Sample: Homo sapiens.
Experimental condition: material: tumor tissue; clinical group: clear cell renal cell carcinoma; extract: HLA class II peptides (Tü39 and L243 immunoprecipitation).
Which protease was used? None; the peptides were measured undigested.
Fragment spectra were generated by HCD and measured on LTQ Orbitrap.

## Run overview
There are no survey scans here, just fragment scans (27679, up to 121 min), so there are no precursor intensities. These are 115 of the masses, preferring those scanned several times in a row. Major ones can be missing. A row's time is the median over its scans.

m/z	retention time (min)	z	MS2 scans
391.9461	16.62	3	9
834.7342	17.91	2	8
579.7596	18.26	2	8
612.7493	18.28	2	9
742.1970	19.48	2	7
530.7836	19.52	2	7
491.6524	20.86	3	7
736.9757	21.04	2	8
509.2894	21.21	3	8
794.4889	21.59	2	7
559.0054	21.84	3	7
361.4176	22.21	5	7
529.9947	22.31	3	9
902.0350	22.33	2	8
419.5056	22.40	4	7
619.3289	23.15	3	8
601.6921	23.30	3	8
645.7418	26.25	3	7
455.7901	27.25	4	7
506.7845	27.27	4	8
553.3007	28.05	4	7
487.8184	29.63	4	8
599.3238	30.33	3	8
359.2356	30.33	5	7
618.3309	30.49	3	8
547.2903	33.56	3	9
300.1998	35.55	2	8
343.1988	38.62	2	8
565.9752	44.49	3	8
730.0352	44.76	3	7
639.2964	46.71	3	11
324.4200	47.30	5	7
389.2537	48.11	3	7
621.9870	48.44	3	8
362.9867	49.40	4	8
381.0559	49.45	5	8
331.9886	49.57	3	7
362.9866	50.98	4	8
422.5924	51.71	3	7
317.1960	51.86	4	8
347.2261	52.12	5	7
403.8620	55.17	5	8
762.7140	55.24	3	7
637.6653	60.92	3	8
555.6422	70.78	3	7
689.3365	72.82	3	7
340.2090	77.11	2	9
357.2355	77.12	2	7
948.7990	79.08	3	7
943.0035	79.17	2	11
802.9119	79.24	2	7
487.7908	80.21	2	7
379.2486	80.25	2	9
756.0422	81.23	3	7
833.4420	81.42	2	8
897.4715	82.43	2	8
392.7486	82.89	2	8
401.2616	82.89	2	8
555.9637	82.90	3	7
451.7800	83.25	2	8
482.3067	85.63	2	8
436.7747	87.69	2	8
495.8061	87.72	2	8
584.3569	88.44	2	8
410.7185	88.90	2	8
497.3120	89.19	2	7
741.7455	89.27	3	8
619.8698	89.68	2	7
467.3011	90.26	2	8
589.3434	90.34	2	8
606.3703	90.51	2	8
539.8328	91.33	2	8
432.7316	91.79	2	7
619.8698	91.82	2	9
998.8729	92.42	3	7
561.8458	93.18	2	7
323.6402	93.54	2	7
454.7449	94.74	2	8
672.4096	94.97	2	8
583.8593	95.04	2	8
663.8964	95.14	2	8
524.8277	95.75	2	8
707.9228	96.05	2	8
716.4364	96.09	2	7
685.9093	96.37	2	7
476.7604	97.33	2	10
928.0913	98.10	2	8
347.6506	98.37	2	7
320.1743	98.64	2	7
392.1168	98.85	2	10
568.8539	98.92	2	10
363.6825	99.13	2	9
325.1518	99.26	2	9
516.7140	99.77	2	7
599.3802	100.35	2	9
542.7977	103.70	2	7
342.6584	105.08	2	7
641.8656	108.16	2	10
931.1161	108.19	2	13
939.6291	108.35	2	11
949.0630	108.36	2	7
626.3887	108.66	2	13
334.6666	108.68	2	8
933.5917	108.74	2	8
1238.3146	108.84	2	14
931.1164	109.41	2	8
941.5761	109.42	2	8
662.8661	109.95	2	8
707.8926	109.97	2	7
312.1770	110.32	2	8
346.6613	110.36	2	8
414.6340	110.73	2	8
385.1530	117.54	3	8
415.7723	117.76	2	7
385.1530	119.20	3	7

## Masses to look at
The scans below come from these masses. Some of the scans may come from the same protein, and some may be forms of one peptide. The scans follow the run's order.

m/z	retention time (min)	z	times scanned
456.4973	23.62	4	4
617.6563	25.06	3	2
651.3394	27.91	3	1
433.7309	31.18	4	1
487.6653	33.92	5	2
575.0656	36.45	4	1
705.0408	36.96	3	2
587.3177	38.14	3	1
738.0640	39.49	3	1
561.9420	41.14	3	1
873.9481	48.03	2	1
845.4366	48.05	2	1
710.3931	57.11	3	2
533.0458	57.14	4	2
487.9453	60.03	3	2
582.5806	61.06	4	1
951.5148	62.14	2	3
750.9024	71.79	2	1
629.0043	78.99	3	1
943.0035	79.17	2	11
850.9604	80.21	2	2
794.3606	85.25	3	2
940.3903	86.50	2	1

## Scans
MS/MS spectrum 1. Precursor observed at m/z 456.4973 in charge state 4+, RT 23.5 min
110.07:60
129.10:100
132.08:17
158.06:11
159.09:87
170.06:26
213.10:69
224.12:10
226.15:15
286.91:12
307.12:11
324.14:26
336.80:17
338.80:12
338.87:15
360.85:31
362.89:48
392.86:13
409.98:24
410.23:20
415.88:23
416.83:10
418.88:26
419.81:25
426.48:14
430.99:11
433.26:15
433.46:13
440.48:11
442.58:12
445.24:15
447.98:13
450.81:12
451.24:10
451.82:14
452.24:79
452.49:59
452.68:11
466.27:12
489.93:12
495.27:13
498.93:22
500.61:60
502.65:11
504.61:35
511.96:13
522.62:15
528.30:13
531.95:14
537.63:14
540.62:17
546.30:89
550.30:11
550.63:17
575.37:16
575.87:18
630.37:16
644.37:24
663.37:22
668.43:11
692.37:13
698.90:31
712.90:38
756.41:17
Assigned peaks: y(2) +HG = 213.10, y(8)²⁺ = 451.24, y(14)³⁺ = 500.61, y(15)³⁺ +H = 546.30, y(15)⁴⁺ = 409.98, b(2) +WH = 324.14, b(3) +K = 452.24, b(12)²⁺ = 692.37, b(13)²⁺ +Q = 756.41, b(13)³⁺ = 504.61, b(14)³⁺ +V = 537.63, H immonium = 110.07, W immonium = 159.09, y(15)⁴⁺ iso1 = 410.23
Best candidate: WHKRGGSLPARHQVHG [very likely, 90%]

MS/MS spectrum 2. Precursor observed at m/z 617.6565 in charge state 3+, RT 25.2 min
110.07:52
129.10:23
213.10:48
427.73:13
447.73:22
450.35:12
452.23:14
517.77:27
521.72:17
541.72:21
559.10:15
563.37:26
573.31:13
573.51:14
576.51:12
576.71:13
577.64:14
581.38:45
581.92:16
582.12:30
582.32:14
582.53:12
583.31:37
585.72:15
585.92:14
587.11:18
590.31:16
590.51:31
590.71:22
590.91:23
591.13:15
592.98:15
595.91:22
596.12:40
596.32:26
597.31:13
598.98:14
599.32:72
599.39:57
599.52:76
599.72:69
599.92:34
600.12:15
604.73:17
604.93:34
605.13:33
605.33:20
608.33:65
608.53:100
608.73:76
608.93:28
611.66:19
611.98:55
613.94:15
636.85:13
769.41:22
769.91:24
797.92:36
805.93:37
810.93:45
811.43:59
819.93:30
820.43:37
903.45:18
Assigned peaks: y(2) +HG = 213.10, y(8) = 903.45, y(8)²⁺ = 452.23, b(11)²⁺ = 636.85, b(13)²⁺ +HQ = 769.41, b(14)²⁺ +T = 819.93, b(14)-H2O²⁺ = 810.93, prec-NH3³⁺ = 611.98, H immonium = 110.07, b(13)²⁺ iso1 = 769.91, b(14)-H2O²⁺ iso1 = 811.43, b(14)²⁺ iso1 = 820.43
Best candidate: WYKRGGSLPARHQTHG [very likely, 90%]

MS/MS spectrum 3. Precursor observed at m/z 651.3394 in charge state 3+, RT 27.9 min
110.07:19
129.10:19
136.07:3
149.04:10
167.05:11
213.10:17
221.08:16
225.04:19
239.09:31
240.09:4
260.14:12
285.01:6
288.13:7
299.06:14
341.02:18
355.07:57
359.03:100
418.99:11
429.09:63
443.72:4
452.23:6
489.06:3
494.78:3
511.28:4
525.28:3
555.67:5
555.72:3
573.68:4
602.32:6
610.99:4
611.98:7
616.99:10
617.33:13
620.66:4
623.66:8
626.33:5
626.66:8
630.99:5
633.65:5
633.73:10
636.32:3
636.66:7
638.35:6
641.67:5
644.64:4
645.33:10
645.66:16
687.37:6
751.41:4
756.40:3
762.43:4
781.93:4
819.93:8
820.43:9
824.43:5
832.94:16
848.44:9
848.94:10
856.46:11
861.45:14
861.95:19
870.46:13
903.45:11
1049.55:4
Against scan 2, the neutral mass is about 101.05 Da heavier. The peaks in common include scan 2's y(2), y(8) and y(8)²⁺. Moved by the same mass, divided by the ion's charge: that scan's b(11)²⁺ to 687.37 (b(12)²⁺ here), b(13)²⁺ to 819.93 (b(14)²⁺ here), b(14)²⁺ to 870.46 (b(15)²⁺ here).
Assigned peaks: y(2) +HG = 213.10, y(8) = 903.45, y(8)²⁺ = 452.23, y(14)²⁺ = 751.41, y(15)²⁺ +Y = 832.94, b(2) +TW = 288.13, b(9) = 1049.55, b(9)²⁺ = 525.28, b(12)²⁺ +PAR = 687.37, b(14)²⁺ +HQ = 819.93, b(15)²⁺ +T = 870.46, y(15)-NH3²⁺ = 824.43, b(15)-H2O²⁺ = 861.45, b(15)-NH3²⁺ = 861.95, a(2) = 260.14, prec-H2O³⁺ = 645.33, prec-NH3³⁺ = 645.66, H immonium = 110.07, Y immonium = 136.07, b(14)²⁺ iso1 = 820.43
Best candidate: TWYKRGGSLPARHQTHG [very likely, 90%]

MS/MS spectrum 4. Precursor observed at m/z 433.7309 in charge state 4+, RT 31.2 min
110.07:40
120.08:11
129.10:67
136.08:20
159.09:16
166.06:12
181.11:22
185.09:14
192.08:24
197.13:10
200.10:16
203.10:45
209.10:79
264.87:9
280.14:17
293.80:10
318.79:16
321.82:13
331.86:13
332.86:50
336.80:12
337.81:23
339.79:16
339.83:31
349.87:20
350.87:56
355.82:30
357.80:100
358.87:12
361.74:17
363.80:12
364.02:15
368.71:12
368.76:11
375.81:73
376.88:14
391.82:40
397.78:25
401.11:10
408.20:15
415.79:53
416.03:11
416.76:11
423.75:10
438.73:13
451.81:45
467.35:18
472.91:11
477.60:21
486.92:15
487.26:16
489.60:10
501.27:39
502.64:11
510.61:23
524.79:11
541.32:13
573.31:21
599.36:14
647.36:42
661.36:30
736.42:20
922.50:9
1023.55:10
Assigned peaks: y(2) +PS = 203.10, b(2) +AH = 209.10, b(3) +A = 280.14, b(4) +Q = 408.20, b(13)³⁺ = 472.91, b(14)³⁺ +L = 510.61, y(2)-H2O = 185.09, a(2) = 181.11, H immonium = 110.07, W immonium = 159.09
Best candidate: AHAQVTWHKRGGSLPS [very likely, 90%]

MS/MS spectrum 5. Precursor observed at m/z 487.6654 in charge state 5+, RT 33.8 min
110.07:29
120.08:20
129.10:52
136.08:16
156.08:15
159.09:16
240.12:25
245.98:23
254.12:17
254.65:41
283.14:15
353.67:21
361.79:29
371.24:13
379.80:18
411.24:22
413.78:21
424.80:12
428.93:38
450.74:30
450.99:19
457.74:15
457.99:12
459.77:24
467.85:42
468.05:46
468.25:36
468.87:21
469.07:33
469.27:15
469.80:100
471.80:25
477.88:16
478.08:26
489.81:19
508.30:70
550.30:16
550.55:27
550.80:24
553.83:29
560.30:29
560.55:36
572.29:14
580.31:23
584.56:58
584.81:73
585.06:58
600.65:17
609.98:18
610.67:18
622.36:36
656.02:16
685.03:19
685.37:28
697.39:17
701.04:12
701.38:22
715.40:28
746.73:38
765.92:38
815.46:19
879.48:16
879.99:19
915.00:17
Assigned peaks: y(1) +H = 156.08, y(3) +VR = 411.24, y(4) +P = 508.30, y(4)²⁺ = 254.65, y(10)²⁺ = 553.83, y(11)²⁺ +H = 622.36, y(12)²⁺ +W = 715.40, y(13)²⁺ +T = 765.92, y(14)²⁺ +V = 815.46, y(15)²⁺ +Q = 879.48, y(16)²⁺ +A = 915.00, y(17)³⁺ +H = 656.02, y(18)³⁺ +S = 685.03, y(20)³⁺ +GQ = 746.73, y(21)⁵⁺ +P = 467.85, internal PGQ = 283.14, H immonium = 110.07, W immonium = 159.09, y(21)⁵⁺ iso1 = 468.05, y(21)⁵⁺ iso2 = 468.25, y(18)³⁺ iso1 = 685.37, y(15)²⁺ iso1 = 879.99
Best candidate: VPGQSHAQVTWHKRGGSLPVRH [near certain, 99%]

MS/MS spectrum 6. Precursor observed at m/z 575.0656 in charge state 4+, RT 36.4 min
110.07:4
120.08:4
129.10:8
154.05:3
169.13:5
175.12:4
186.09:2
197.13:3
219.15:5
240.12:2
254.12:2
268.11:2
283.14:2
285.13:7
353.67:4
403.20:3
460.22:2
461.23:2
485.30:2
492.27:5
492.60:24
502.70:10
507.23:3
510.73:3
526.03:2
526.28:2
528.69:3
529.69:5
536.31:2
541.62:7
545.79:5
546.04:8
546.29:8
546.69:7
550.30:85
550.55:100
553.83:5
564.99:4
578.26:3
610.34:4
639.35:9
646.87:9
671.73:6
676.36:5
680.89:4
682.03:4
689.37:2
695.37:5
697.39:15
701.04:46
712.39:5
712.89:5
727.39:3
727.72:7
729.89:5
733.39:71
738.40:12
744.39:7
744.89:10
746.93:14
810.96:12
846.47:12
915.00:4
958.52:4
Against scan 5, the neutral mass is about 137.06 Da lighter. Shifted by that mass, divided by the ion's charge: scan 5's y(10)²⁺ to 485.30 (y(9)²⁺ here), y(11)²⁺ to 553.83 (y(10)²⁺ here), y(12)²⁺ to 646.87 (y(11)²⁺ here), y(13)²⁺ to 697.39 (y(12)²⁺ here), y(14)²⁺ to 746.93 (y(13)²⁺ here).
Assigned peaks: y(1) +R = 175.12, y(9)²⁺ = 485.30, y(10)²⁺ +H = 553.83, y(11)²⁺ +W = 646.87, y(12)²⁺ +T = 697.39, y(13)²⁺ +V = 746.93, y(14)²⁺ +Q = 810.96, y(15)²⁺ +A = 846.47, y(16)²⁺ +H = 915.00, y(16)³⁺ = 610.34, y(17)²⁺ +S = 958.52, y(17)³⁺ = 639.35, y(18)³⁺ +Q = 682.03, y(19)³⁺ +G = 701.04, y(19)⁴⁺ = 526.03, y(20)³⁺ +P = 733.39, y(20)⁴⁺ = 550.30, b(2) +VP = 197.13, b(8)²⁺ = 403.20, a(2) = 169.13, internal PGQ = 283.14, internal PGQSH = 507.23, internal PGQSHA = 578.26, H immonium = 110.07, y(19)⁴⁺ iso1 = 526.28, y(20)⁴⁺ iso1 = 550.55
Best candidate: VPGQSHAQVTWHKRGGSLPVR [near certain, 99%]

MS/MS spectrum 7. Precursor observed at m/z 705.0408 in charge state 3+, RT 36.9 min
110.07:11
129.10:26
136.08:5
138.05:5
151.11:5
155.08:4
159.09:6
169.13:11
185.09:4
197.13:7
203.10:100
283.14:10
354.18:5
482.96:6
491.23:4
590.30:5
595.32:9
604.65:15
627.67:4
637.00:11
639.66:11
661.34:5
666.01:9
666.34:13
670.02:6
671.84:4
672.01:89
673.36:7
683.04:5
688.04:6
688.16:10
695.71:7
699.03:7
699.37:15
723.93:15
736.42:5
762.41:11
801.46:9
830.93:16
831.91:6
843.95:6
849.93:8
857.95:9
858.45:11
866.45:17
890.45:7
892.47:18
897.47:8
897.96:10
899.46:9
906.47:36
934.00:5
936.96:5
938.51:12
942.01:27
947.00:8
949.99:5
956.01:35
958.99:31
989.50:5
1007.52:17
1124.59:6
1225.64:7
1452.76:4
Against scan 4, the neutral mass is about 381.21 Da heavier. The peaks in common include that scan's y(2). Moved by the same mass: that scan's b(2) to 590.30 (b(6) here), b(3) to 661.34 (b(7) here).
Assigned peaks: y(2) +PS = 203.10, y(7) = 673.36, y(8) +K = 801.46, y(9) +H = 938.51, y(10) +W = 1124.59, y(11) +T = 1225.64, y(13) +QV = 1452.76, y(14)²⁺ +A = 762.41, y(15)²⁺ +H = 830.93, y(16)²⁺ +A = 866.45, y(18)²⁺ +GQ = 958.99, y(18)³⁺ = 639.66, y(19)²⁺ +P = 1007.52, y(19)³⁺ = 672.01, b(2) +VP = 197.13, b(6) = 590.30, b(7) +A = 661.34, b(10) +QVT = 989.50, b(17)²⁺ = 899.46, b(18)²⁺ +L = 956.01, y(2)-H2O = 185.09, y(16)-NH3²⁺ = 857.95, y(18)-H2O²⁺ = 949.99, b(17)-H2O²⁺ = 890.45, b(18)-H2O²⁺ = 947.00, a(2) = 169.13, prec-H2O³⁺ = 699.03, internal PG = 155.08, internal PGQ = 283.14, internal PGQA = 354.18, internal PGQAH = 491.23, H immonium = 110.07, W immonium = 159.09, prec-H2O³⁺ iso1 = 699.37, y(16)-NH3²⁺ iso1 = 858.45
Best candidate: VPGQAHAQVTWHKRGGSLPS [near certain, 99%]

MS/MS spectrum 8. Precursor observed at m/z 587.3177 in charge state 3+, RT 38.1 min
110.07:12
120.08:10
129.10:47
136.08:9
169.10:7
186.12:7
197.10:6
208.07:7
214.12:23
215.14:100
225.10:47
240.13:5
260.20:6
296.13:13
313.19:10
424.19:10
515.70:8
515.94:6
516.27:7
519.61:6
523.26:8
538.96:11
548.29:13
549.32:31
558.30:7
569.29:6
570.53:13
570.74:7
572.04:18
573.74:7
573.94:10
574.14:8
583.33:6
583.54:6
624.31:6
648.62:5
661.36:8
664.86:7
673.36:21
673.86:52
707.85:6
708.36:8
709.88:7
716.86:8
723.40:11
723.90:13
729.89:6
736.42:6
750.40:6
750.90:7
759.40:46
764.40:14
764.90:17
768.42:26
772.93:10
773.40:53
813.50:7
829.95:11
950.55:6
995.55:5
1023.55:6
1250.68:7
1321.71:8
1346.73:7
Assigned peaks: y(2) +PV = 215.14, y(8) = 813.50, y(9) +H = 950.55, y(14)²⁺ = 768.42, y(15)³⁺ +H = 558.30, b(2) +SH = 225.10, b(3) +A = 296.13, b(4) +Q = 424.19, b(5) +V = 523.26, b(6) +T = 624.31, b(13)²⁺ = 716.86, b(14)²⁺ +L = 773.40, y(13)-H2O²⁺ = 723.90, b(13)-H2O²⁺ = 707.85, b(14)-H2O²⁺ = 764.40, a(2) = 197.10, H immonium = 110.07, b(13)-H2O²⁺ iso1 = 708.36, b(14)-H2O²⁺ iso1 = 764.90
Best candidate: SHAQVTWHKRGGSLPV [near certain, 99%]

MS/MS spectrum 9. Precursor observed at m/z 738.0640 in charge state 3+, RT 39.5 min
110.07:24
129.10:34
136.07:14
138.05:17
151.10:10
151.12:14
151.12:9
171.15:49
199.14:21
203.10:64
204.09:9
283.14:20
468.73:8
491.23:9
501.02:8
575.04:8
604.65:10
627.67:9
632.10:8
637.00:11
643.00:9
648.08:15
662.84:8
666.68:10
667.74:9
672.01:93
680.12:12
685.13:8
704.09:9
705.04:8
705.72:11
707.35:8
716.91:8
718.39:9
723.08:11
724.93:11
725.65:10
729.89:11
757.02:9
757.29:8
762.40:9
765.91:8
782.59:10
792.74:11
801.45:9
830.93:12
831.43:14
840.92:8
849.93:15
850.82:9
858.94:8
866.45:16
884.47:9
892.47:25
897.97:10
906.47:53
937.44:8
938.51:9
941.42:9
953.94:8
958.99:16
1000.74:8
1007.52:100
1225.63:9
Compared with scan 7, this peptide measures about 99.07 Da heavier. The peaks in common include scan 7's y(9), y(11), y(14)²⁺, y(15)²⁺, y(16)²⁺, y(18)²⁺, y(19)²⁺ and y(19)³⁺.
Assigned peaks: y(2) +PS = 203.10, y(8) = 801.45, y(9) +H = 938.51, y(11) +TW = 1225.63, y(14)²⁺ +AQV = 762.40, y(15)²⁺ +H = 830.93, y(16)²⁺ +A = 866.45, y(18)²⁺ +GQ = 958.99, y(19)²⁺ +P = 1007.52, y(19)³⁺ = 672.01, b(2) +VV = 199.14, a(2) = 171.15, internal PGQ = 283.14, internal PGQAH = 491.23, H immonium = 110.07, y(15)²⁺ iso1 = 831.43
Best candidate: VVPGQAHAQVTWHKRGGSLPS [very likely, 90%]

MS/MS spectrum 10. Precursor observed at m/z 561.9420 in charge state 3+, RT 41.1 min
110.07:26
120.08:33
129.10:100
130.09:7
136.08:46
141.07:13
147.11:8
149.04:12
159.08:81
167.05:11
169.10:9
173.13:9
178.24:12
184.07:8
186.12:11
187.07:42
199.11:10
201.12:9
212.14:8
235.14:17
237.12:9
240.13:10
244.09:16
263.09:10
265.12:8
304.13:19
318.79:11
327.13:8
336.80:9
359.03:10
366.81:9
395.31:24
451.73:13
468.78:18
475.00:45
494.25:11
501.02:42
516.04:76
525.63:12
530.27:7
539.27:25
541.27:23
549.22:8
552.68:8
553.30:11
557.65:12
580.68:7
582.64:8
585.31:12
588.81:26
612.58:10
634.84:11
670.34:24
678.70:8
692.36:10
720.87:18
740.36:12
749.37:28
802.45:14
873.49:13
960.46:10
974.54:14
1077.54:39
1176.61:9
Assigned peaks: y(7) = 802.45, y(8) +A = 873.49, y(9) +T = 974.54, y(10) +C = 1077.54, y(10)²⁺ = 539.27, y(11) +V = 1176.61, y(11)²⁺ = 588.81, y(12)²⁺ +Y = 670.34, y(13)²⁺ +T = 720.87, y(14)²⁺ +G = 749.37, b(2) +DA = 187.07, b(3) +G = 244.09, y(10)-H2O²⁺ = 530.27, y(14)-H2O²⁺ = 740.36, b(4)-H2O = 327.13, a(2) = 159.08, Y immonium = 136.08
Best candidate: DAGTYVCTATNRQGKV [near certain, 99%]

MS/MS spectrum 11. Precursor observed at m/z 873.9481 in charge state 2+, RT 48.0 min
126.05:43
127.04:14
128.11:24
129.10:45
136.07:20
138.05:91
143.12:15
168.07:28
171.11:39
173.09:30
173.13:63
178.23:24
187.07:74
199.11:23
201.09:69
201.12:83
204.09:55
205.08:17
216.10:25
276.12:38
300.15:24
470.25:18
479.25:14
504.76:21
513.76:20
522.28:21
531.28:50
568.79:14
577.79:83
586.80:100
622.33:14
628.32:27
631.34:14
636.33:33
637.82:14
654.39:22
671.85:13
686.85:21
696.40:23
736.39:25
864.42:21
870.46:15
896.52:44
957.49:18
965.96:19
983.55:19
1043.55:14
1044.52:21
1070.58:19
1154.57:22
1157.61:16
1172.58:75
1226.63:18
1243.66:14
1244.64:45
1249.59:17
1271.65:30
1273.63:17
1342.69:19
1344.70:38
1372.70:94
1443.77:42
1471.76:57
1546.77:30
Assigned peaks: y(2) +EG = 205.08, y(3) +A = 276.12, y(12) = 1249.59, y(15) +PTV = 1546.77, b(2) +VT = 201.12, b(6) = 654.39, b(8) +IE = 896.52, b(9) +S = 983.55, b(10) +S = 1070.58, b(11) +S = 1157.61, b(12) +S = 1244.64, b(13) +Q = 1372.70, b(13)²⁺ = 686.85, b(14) +V = 1471.76, b(14)²⁺ = 736.39, y(2)-H2O = 187.07, b(12)-H2O = 1226.63, a(2) = 173.13, a(13) = 1344.70, a(14) = 1443.77, internal TPT = 300.15, internal PTVRIE = 696.40
Best candidate: VTPTVRIESSSSQVAEG [near certain, 99%]

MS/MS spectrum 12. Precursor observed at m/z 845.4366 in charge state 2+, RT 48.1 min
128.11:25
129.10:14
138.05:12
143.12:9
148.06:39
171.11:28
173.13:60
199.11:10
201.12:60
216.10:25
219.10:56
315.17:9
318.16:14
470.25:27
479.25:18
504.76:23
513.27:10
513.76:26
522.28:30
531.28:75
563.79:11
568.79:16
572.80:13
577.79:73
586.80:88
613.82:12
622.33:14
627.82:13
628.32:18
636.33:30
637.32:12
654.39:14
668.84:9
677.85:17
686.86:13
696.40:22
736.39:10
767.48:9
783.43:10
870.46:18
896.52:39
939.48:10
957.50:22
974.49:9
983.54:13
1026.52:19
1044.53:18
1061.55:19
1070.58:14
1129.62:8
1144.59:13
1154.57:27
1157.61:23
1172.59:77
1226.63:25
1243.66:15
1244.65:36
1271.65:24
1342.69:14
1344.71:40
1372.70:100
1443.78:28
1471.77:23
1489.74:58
Against scan 11, this peptide measures about 57.02 Da lighter. The peaks in common include that scan's b(9), b(10), b(11), b(12), b(13), b(13)²⁺, b(14) and b(14)²⁺. Shifted by that mass: that scan's y(2) to 148.06 (y(1) here), y(3) to 219.10 (y(2) here), y(15) to 1489.74 (y(14) here).
Assigned peaks: y(1) +E = 148.06, y(2) +A = 219.10, y(3) +V = 318.16, y(14) = 1489.74, b(2) +VT = 201.12, b(6) = 654.39, b(7) +I = 767.48, b(8) +E = 896.52, b(9) +S = 983.54, b(10) +S = 1070.58, b(11) +S = 1157.61, b(12) +S = 1244.65, b(13) +Q = 1372.70, b(13)²⁺ = 686.86, b(14) +V = 1471.77, b(14)²⁺ = 736.39, y(12)-H2O²⁺ = 637.32, b(12)-H2O = 1226.63, b(12)-H2O²⁺ = 613.82, b(13)-H2O²⁺ = 677.85, a(2) = 173.13, a(11) = 1129.62, a(13) = 1344.71, a(14) = 1443.78, internal SQV = 315.17, internal PTVRIE = 696.40
Best candidate: VTPTVRIESSSSQVAE [near certain, 99%]

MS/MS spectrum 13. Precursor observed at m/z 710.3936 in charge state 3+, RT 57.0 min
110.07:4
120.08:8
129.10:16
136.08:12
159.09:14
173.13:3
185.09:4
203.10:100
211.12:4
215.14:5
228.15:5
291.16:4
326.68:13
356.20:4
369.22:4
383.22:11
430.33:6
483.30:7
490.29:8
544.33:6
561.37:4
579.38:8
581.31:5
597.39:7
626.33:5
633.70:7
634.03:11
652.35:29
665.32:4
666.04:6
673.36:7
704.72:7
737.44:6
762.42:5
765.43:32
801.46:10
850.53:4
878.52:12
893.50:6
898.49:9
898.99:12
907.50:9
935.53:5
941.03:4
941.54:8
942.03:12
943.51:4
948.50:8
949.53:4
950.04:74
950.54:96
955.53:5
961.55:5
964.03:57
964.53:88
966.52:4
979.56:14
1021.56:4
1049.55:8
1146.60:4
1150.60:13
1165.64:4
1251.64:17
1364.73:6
Assigned peaks: y(2) +PS = 203.10, y(7) = 673.36, y(8) +K = 801.46, y(10) +WY = 1150.60, y(11) +T = 1251.64, y(11)²⁺ = 626.33, y(12) +I = 1364.73, b(2) +AR = 228.15, b(3) +Q = 356.20, b(5) +PQ = 581.31, b(5)²⁺ = 291.16, b(6) +A = 652.35, b(6)²⁺ = 326.68, b(7) +I = 765.43, b(7)²⁺ = 383.22, b(8) +I = 878.52, b(9) +T = 979.56, b(9)²⁺ = 490.29, b(10) +W = 1165.64, b(16)²⁺ = 907.50, b(17)²⁺ +L = 964.03, y(2)-H2O = 185.09, b(2)-NH3 = 211.12, b(9)-H2O = 961.55, b(16)-H2O²⁺ = 898.49, a(7) = 737.44, a(8) = 850.53, prec-NH3³⁺ = 704.72, internal IT = 215.14, Y immonium = 136.08, W immonium = 159.09, b(16)-H2O²⁺ iso1 = 898.99, b(17)²⁺ iso1 = 964.53
Best candidate: ARQPQAIITWYKRGGSLPS [near certain, 99%]

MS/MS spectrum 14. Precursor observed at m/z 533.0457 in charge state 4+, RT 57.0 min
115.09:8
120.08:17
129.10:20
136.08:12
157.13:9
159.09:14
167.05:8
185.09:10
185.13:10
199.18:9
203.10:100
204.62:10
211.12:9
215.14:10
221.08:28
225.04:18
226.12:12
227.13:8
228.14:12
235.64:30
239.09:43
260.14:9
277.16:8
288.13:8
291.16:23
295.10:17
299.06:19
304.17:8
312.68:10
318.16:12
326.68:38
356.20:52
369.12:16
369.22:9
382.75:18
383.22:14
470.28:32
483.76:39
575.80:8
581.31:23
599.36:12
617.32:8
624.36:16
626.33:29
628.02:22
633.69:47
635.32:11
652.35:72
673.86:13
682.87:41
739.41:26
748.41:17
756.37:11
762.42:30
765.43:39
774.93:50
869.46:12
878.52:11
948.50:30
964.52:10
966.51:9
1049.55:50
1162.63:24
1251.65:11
Same neutral mass as scan 13, in a different charge state and at about the same time. Shared peaks include that scan's b(6), b(6)²⁺, b(7), b(7)²⁺, b(8), y(2), y(11) and y(11)²⁺.
Assigned peaks: y(2) +PS = 203.10, y(9) = 964.52, y(10)²⁺ +W = 575.80, y(11) +T = 1251.65, y(11)²⁺ = 626.33, y(12)²⁺ +I = 682.87, y(13)²⁺ +I = 739.41, y(14)²⁺ +A = 774.93, b(2) +AR = 228.14, b(3) +Q = 356.20, b(4)²⁺ +P = 227.13, b(5) +Q = 581.31, b(5)²⁺ = 291.16, b(6) +A = 652.35, b(6)²⁺ = 326.68, b(7) +I = 765.43, b(7)²⁺ = 383.22, b(8) +I = 878.52, y(2)-H2O = 185.09, y(11)-H2O²⁺ = 617.32, y(12)-H2O²⁺ = 673.86, b(2)-NH3 = 211.12, b(6)-NH3 = 635.32, b(6)-NH3²⁺ = 318.16, b(7)-NH3 = 748.41, internal AI-CO = 157.13, internal AI = 185.13, internal IT = 215.14, internal QP = 226.12, internal TW-CO = 260.14, internal TW = 288.13, Y immonium = 136.08, W immonium = 159.09
Best candidate: ARQPQAIITWYKRGGSLPS [near certain, 99%]

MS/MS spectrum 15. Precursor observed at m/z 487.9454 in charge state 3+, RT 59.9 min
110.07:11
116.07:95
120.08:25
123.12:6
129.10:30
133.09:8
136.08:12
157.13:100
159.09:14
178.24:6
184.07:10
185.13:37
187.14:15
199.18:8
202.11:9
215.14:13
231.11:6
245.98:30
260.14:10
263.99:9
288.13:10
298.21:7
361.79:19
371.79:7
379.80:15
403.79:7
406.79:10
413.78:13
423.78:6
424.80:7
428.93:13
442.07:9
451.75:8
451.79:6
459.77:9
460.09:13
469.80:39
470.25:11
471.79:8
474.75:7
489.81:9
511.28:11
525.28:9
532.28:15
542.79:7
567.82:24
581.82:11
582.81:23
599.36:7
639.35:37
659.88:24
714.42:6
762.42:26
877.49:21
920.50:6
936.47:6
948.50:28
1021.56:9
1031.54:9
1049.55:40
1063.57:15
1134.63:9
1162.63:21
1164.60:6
Assigned peaks: y(1) +P = 116.07, y(7) = 714.42, y(8) +Y = 877.49, y(9) +W = 1063.57, y(9)²⁺ = 532.28, y(10) +T = 1164.60, y(10)²⁺ = 582.81, y(11)²⁺ +I = 639.35, b(2) +AI = 185.13, b(3) +I = 298.21, a(2) = 157.13, Y immonium = 136.08, W immonium = 159.09
Best candidate: AIITWYKRGGSLP [near certain, 99%]

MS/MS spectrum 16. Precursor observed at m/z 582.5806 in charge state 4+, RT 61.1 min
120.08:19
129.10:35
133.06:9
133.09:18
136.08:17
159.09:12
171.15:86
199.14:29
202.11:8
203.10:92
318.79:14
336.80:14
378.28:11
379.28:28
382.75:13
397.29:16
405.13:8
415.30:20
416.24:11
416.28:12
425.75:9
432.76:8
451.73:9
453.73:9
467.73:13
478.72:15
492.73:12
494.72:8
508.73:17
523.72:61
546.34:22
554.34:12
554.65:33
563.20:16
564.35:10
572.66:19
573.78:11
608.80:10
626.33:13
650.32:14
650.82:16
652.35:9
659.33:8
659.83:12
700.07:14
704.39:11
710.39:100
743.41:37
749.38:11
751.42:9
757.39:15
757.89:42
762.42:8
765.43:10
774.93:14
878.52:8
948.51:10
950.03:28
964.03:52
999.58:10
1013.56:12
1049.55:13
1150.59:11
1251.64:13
Compared with scan 13, the neutral mass is about 198.13 Da heavier. Shared peaks include that scan's y(2), y(10), y(11) and y(11)²⁺. Shifted by that mass, divided by the ion's charge: scan 13's b(3) to 554.34 (b(5) here), b(6)²⁺ to 425.75 (b(8)²⁺ here).
Assigned peaks: y(2) +PS = 203.10, y(10) = 1150.59, y(11) +T = 1251.64, y(11)²⁺ = 626.33, y(14)²⁺ +AII = 774.93, y(19)³⁺ = 710.39, y(20)³⁺ +V = 743.41, b(2) +VV = 199.14, b(5) +ARQ = 554.34, b(8)²⁺ +PQA = 425.75, b(7)-NH3 = 762.42, a(2) = 171.15, Y immonium = 136.08, W immonium = 159.09
Best candidate: VVARQPQAIITWYKRGGSLPS [very likely, 90%]

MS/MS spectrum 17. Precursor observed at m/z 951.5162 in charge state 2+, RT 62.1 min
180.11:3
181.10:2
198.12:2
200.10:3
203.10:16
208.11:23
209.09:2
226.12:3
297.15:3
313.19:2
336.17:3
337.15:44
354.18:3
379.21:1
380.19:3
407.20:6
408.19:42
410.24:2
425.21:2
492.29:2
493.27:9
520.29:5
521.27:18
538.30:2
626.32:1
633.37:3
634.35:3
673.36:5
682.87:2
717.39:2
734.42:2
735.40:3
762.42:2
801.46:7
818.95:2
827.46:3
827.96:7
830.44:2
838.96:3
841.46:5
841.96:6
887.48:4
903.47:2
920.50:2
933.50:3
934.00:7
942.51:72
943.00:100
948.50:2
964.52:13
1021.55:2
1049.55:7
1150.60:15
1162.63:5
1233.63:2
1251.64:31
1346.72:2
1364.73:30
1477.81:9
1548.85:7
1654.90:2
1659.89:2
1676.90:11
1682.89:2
Relative to scan 14, the neutral mass is about 227.14 Da lighter. The peaks in common include scan 14's y(2), y(9), y(11), y(11)²⁺ and y(12)²⁺. Shifted by that mass: scan 14's b(5) to 354.18 (b(3) here), b(6) to 425.21 (b(4) here), b(7) to 538.30 (b(5) here).
Assigned peaks: y(2) +PS = 203.10, y(7) = 673.36, y(8) +K = 801.46, y(9) +Y = 964.52, y(10) +W = 1150.60, y(11) +T = 1251.64, y(11)²⁺ = 626.32, y(12) +I = 1364.73, y(12)²⁺ = 682.87, y(13) +I = 1477.81, y(14) +A = 1548.85, y(15) +Q = 1676.90, y(15)²⁺ = 838.96, y(16)²⁺ +P = 887.48, b(2) +QP = 226.12, b(3) +Q = 354.18, b(4) +A = 425.21, b(5) +I = 538.30, y(11)-H2O = 1233.63, y(12)-H2O = 1346.72, y(15)-NH3 = 1659.89, y(15)-NH3²⁺ = 830.44, b(2)-H2O = 208.11, b(2)-NH3 = 209.09, b(3)-H2O = 336.17, b(3)-NH3 = 337.15, b(4)-H2O = 407.20, b(4)-NH3 = 408.19, b(5)-H2O = 520.29, b(5)-NH3 = 521.27, b(6)-H2O = 633.37, b(6)-NH3 = 634.35, b(7)-H2O = 734.42, b(7)-NH3 = 735.40, b(8)-H2O = 920.50, b(15)-NH3 = 1682.89, b(15)-H2O²⁺ = 841.46, b(15)-NH3²⁺ = 841.96, a(2) = 198.12, prec-H2O²⁺ = 942.51, prec-NH3²⁺ = 943.00, internal QA = 200.10, internal PQA = 297.15, internal QAI = 313.19, internal PQAI = 410.24
Best candidate: QPQAIITWYKRGGSLPS [near certain, 99%]

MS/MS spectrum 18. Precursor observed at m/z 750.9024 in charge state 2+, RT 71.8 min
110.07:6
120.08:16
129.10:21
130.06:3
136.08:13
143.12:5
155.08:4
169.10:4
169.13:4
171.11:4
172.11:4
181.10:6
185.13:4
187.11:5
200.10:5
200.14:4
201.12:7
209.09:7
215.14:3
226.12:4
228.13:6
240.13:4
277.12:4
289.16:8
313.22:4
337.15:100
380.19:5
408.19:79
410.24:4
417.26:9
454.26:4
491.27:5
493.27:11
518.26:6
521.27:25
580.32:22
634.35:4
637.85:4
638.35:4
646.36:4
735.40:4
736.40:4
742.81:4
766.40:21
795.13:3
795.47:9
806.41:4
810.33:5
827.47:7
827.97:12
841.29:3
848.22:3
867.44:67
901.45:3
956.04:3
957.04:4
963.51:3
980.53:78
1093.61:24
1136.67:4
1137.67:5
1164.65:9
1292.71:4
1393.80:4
Assigned peaks: y(3) +RGG = 289.16, y(4) +K = 417.26, y(5) +Y = 580.32, y(6) +W = 766.40, y(7) +T = 867.44, y(8) +I = 980.53, y(9) +I = 1093.61, y(10) +A = 1164.65, y(11) +Q = 1292.71, b(2) +[Gln->pyro-Glu]-QP = 209.09, b(3) +Q = 337.15, b(4) +A = 408.19, b(5) +I = 521.27, b(6) +I = 634.35, b(7) +T = 735.40, y(11)-H2O²⁺ = 637.85, y(11)-NH3²⁺ = 638.35, a(2) = 181.10, a(4) = 380.19, a(5) = 493.27, internal QA-CO = 172.11, internal AI = 185.13, internal QA = 200.10, internal IT = 215.14, internal PQ = 226.12, internal PQAI = 410.24, Y immonium = 136.08
Best candidate: [Gln->pyro-Glu]-QPQAIITWYKRGG [near certain, 99%]

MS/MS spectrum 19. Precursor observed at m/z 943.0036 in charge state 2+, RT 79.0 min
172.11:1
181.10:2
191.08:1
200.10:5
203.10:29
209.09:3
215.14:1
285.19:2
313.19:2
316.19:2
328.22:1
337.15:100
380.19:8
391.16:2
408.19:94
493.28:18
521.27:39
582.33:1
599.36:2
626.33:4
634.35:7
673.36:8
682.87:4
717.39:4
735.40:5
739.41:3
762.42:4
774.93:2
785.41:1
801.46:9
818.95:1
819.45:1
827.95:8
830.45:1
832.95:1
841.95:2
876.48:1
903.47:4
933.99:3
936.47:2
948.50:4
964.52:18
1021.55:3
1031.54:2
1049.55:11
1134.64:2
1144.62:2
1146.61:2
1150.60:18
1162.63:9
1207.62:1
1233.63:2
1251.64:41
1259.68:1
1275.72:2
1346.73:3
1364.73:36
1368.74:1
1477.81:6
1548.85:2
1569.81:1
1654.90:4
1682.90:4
Compared with scan 17, this peptide measures about 17.03 Da lighter. The peaks in common include that scan's y(9), y(10), y(11), y(11)²⁺, y(12), y(12)²⁺, y(13) and y(14). Shifted by that mass: scan 17's b(2) to 209.09, b(3) to 337.15, b(4) to 408.19, b(5) to 521.27.
Assigned peaks: y(2) +PS = 203.10, y(3) +L = 316.19, y(7) = 673.36, y(8) +K = 801.46, y(9) +Y = 964.52, y(10) +W = 1150.60, y(11) +T = 1251.64, y(11)²⁺ = 626.33, y(12) +I = 1364.73, y(12)²⁺ = 682.87, y(13) +I = 1477.81, y(13)²⁺ = 739.41, y(14) +A = 1548.85, y(14)²⁺ = 774.93, b(2) +[Gln->pyro-Glu]-QP = 209.09, b(3) +Q = 337.15, b(4) +A = 408.19, b(5) +I = 521.27, b(6) +I = 634.35, b(7) +T = 735.40, b(11) = 1368.74, b(14) +GGS = 1569.81, b(14)²⁺ = 785.41, b(15) +L = 1682.90, b(15)²⁺ = 841.95, y(11)-H2O = 1233.63, y(12)-H2O = 1346.73, y(15)-NH3²⁺ = 830.45, b(2)-H2O = 191.08, b(4)-NH3 = 391.16, b(7)-H2O = 717.39, b(8)-H2O = 903.47, b(15)-H2O²⁺ = 832.95, a(2) = 181.10, a(4) = 380.19, a(5) = 493.28, a(15) = 1654.90, prec-H2O²⁺ = 933.99, internal QA-CO = 172.11, internal QA = 200.10, internal IT = 215.14, internal QAI = 313.19, internal IIT = 328.22
Best candidate: [Gln->pyro-Glu]-QPQAIITWYKRGGSLPS [near certain, 99%]

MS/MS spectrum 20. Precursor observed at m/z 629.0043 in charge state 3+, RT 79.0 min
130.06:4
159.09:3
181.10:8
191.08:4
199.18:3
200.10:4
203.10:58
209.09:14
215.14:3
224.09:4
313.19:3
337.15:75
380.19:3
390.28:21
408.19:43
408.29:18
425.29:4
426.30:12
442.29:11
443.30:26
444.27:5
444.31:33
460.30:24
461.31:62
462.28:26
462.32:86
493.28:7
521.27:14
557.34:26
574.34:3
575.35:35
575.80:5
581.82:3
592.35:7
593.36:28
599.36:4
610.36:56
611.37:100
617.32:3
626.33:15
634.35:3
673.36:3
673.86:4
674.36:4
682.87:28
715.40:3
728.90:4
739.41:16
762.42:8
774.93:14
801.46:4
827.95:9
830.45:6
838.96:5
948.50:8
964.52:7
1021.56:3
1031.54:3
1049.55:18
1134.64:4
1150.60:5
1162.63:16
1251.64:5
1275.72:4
Same neutral mass as scan 19, in a different charge state and at about the same time. The peaks in common include that scan's y(8), y(9), y(10), y(11), y(11)²⁺, y(12)²⁺, y(13)²⁺ and y(14)²⁺.
Assigned peaks: y(2) +PS = 203.10, y(7) = 673.36, y(8) +K = 801.46, y(9) +Y = 964.52, y(10) +W = 1150.60, y(10)²⁺ = 575.80, y(11) +T = 1251.64, y(11)²⁺ = 626.33, y(12)²⁺ +I = 682.87, y(13)²⁺ +I = 739.41, y(14)²⁺ +A = 774.93, y(15)²⁺ +Q = 838.96, b(2) +[Gln->pyro-Glu]-QP = 209.09, b(3) +Q = 337.15, b(4) +A = 408.19, b(5) +I = 521.27, b(6) +I = 634.35, y(12)-H2O²⁺ = 673.86, y(15)-NH3²⁺ = 830.45, b(2)-H2O = 191.08, a(2) = 181.10, a(4) = 380.19, a(5) = 493.28, internal QAI = 313.19, W immonium = 159.09, y(12)-H2O²⁺ iso1 = 674.36
Best candidate: [Gln->pyro-Glu]-QPQAIITWYKRGGSLPS [near certain, 99%]

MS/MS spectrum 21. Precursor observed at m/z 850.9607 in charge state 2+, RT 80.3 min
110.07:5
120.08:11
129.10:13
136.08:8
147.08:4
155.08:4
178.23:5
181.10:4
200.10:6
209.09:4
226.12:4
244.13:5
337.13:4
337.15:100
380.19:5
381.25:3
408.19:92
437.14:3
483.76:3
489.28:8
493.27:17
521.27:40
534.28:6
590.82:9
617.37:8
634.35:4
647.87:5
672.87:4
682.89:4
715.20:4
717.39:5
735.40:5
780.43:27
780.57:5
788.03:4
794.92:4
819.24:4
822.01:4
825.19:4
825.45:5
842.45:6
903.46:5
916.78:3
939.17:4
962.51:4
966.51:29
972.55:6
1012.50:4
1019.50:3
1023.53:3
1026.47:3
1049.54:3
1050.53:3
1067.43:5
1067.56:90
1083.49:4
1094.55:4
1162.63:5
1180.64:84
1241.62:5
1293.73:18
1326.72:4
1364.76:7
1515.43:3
Compared with scan 20, the neutral mass is about 184.08 Da lighter. Recurring here: scan 20's b(2), b(3), b(4), b(5) and b(6). Shifted by that mass, divided by the ion's charge: scan 20's y(7) to 489.28 (y(5) here), y(8) to 617.37 (y(6) here), y(9) to 780.43 (y(7) here), y(10) to 966.51 (y(8) here), y(10)²⁺ to 483.76 (y(8)²⁺ here).
Assigned peaks: y(5) = 489.28, y(6) +K = 617.37, y(7) +Y = 780.43, y(8) +W = 966.51, y(8)²⁺ = 483.76, y(9) +T = 1067.56, y(9)²⁺ = 534.28, y(10) +I = 1180.64, y(10)²⁺ = 590.82, y(11) +I = 1293.73, y(12) +A = 1364.76, y(12)²⁺ = 682.89, b(2) +[Gln->pyro-Glu]-QP = 209.09, b(3) +Q = 337.15, b(4) +A = 408.19, b(5) +I = 521.27, b(6) +I = 634.35, b(7) +T = 735.40, y(9)-H2O = 1049.54, y(9)-NH3 = 1050.53, y(10)-H2O = 1162.63, b(7)-H2O = 717.39, b(8)-H2O = 903.46, a(2) = 181.10, a(4) = 380.19, a(5) = 493.27, internal QA = 200.10, internal PQ = 226.12, Y immonium = 136.08
Best candidate: [Gln->pyro-Glu]-QPQAIITWYKRGGSL [near certain, 99%]

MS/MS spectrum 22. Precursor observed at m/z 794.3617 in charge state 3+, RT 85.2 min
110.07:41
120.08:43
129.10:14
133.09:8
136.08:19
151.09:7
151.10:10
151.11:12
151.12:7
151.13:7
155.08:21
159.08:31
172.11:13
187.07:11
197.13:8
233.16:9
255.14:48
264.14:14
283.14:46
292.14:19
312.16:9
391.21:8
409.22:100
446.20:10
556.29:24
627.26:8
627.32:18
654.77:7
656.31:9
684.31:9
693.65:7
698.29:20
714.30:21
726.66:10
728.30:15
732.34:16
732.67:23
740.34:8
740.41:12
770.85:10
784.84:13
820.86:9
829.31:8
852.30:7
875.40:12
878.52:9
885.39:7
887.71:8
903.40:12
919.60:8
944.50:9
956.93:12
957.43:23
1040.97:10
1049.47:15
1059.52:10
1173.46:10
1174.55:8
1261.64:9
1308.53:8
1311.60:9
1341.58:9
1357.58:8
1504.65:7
Assigned peaks: y(2) +HV = 255.14, y(3) +G = 312.16, y(4) +P = 409.22, y(5) +F = 556.29, y(6) +A = 627.32, y(7) +L = 740.41, y(9) +GF = 944.50, y(10) +D = 1059.52, y(11) +D = 1174.55, y(12) +H = 1311.60, y(12)²⁺ = 656.31, y(16)²⁺ = 875.40, y(17)²⁺ +Y = 956.93, y(19)²⁺ +GQ = 1049.47, y(20)³⁺ +P = 732.34, b(2) +DA = 187.07, y(4)-H2O = 391.21, y(19)-NH3²⁺ = 1040.97, a(2) = 159.08, internal PG = 155.08, internal PGQ = 283.14, internal PGH = 292.14, internal PGQY = 446.20, H immonium = 110.07, F immonium = 120.08, Y immonium = 136.08, y(20)³⁺ iso1 = 732.67, y(17)²⁺ iso1 = 957.43
Best candidate: DAPGQYGAYFHDDGFLAFPGHV [near certain, 99%]

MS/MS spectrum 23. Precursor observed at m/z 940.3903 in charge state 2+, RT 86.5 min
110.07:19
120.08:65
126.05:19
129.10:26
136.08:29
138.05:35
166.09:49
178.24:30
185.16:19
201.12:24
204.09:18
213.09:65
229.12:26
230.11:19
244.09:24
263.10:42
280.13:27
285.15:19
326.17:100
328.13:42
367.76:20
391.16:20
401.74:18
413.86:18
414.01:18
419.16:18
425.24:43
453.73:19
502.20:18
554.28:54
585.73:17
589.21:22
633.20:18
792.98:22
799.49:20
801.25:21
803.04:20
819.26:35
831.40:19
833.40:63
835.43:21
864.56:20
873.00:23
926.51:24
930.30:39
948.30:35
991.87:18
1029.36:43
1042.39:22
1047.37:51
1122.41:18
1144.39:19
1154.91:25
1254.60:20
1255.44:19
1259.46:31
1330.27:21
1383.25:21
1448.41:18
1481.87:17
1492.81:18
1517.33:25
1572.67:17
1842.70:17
Assigned peaks: y(1) +F = 166.09, y(2) +N = 280.13, y(7) = 833.40, b(3) +ATG = 230.11, b(6) +EDD = 589.21, b(8) +DD = 819.26, b(9) +E = 948.30, b(10) +V = 1047.37, b(12) +PD = 1259.46, y(2)-NH3 = 263.10, y(3)-H2O = 391.16, b(8)-H2O = 801.25, b(9)-H2O = 930.30, b(10)-H2O = 1029.36, internal EVP = 326.17, internal VPDL = 425.24, internal PDLVE = 554.28, F immonium = 120.08
Best candidate: ATGEDDDDEVPDLVENF [near certain, 99%]

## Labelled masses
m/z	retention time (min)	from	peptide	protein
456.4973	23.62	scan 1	WHKRGGSLPARHQVHG	HSPG2
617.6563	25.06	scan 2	WYKRGGSLPARHQTHG	HSPG2
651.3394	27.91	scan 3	TWYKRGGSLPARHQTHG	HSPG2
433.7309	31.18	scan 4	AHAQVTWHKRGGSLPS	HSPG2
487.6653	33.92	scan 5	VPGQSHAQVTWHKRGGSLPVRH	HSPG2
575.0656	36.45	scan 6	VPGQSHAQVTWHKRGGSLPVR	HSPG2
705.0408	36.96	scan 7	VPGQAHAQVTWHKRGGSLPS	HSPG2
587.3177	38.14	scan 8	SHAQVTWHKRGGSLPV	HSPG2
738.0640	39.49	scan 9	VVPGQAHAQVTWHKRGGSLPS	HSPG2
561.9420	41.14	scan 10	DAGTYVCTATNRQGKV	HSPG2
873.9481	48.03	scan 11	VTPTVRIESSSSQVAEG	HSPG2
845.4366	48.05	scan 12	VTPTVRIESSSSQVAE	HSPG2
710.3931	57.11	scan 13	ARQPQAIITWYKRGGSLPS	HSPG2
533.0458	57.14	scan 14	ARQPQAIITWYKRGGSLPS	HSPG2
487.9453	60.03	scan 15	AIITWYKRGGSLP	HSPG2
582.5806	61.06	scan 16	VVARQPQAIITWYKRGGSLPS	HSPG2
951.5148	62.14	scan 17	QPQAIITWYKRGGSLPS	HSPG2
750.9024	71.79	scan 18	[Gln->pyro-Glu]-QPQAIITWYKRGG	HSPG2
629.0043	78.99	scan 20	[Gln->pyro-Glu]-QPQAIITWYKRGGSLPS	HSPG2
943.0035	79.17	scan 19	[Gln->pyro-Glu]-QPQAIITWYKRGGSLPS	HSPG2
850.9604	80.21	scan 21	[Gln->pyro-Glu]-QPQAIITWYKRGGSL	HSPG2
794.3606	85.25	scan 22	DAPGQYGAYFHDDGFLAFPGHV	HSPG2
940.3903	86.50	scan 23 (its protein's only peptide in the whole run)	ATGEDDDDEVPDLVENF	BTF3 (rests on one peptide)

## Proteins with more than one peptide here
- Scans 1, 2, 3, 4, 5, 6, 7, 8, 9, 10, 11, 12, 13, 14, 15, 16, 17, 18, 19, 20, 21 and 22: 19 peptides of Basement membrane-specific heparan sulfate proteoglycan core protein (HSPG2, P98160). These scans cover residues 2364-2385, 2435-2451, 2470-2485, 2652-2672, 2749-2769, 2957-2973, 3635-3650 and 4197-4218 of its 4391 residues.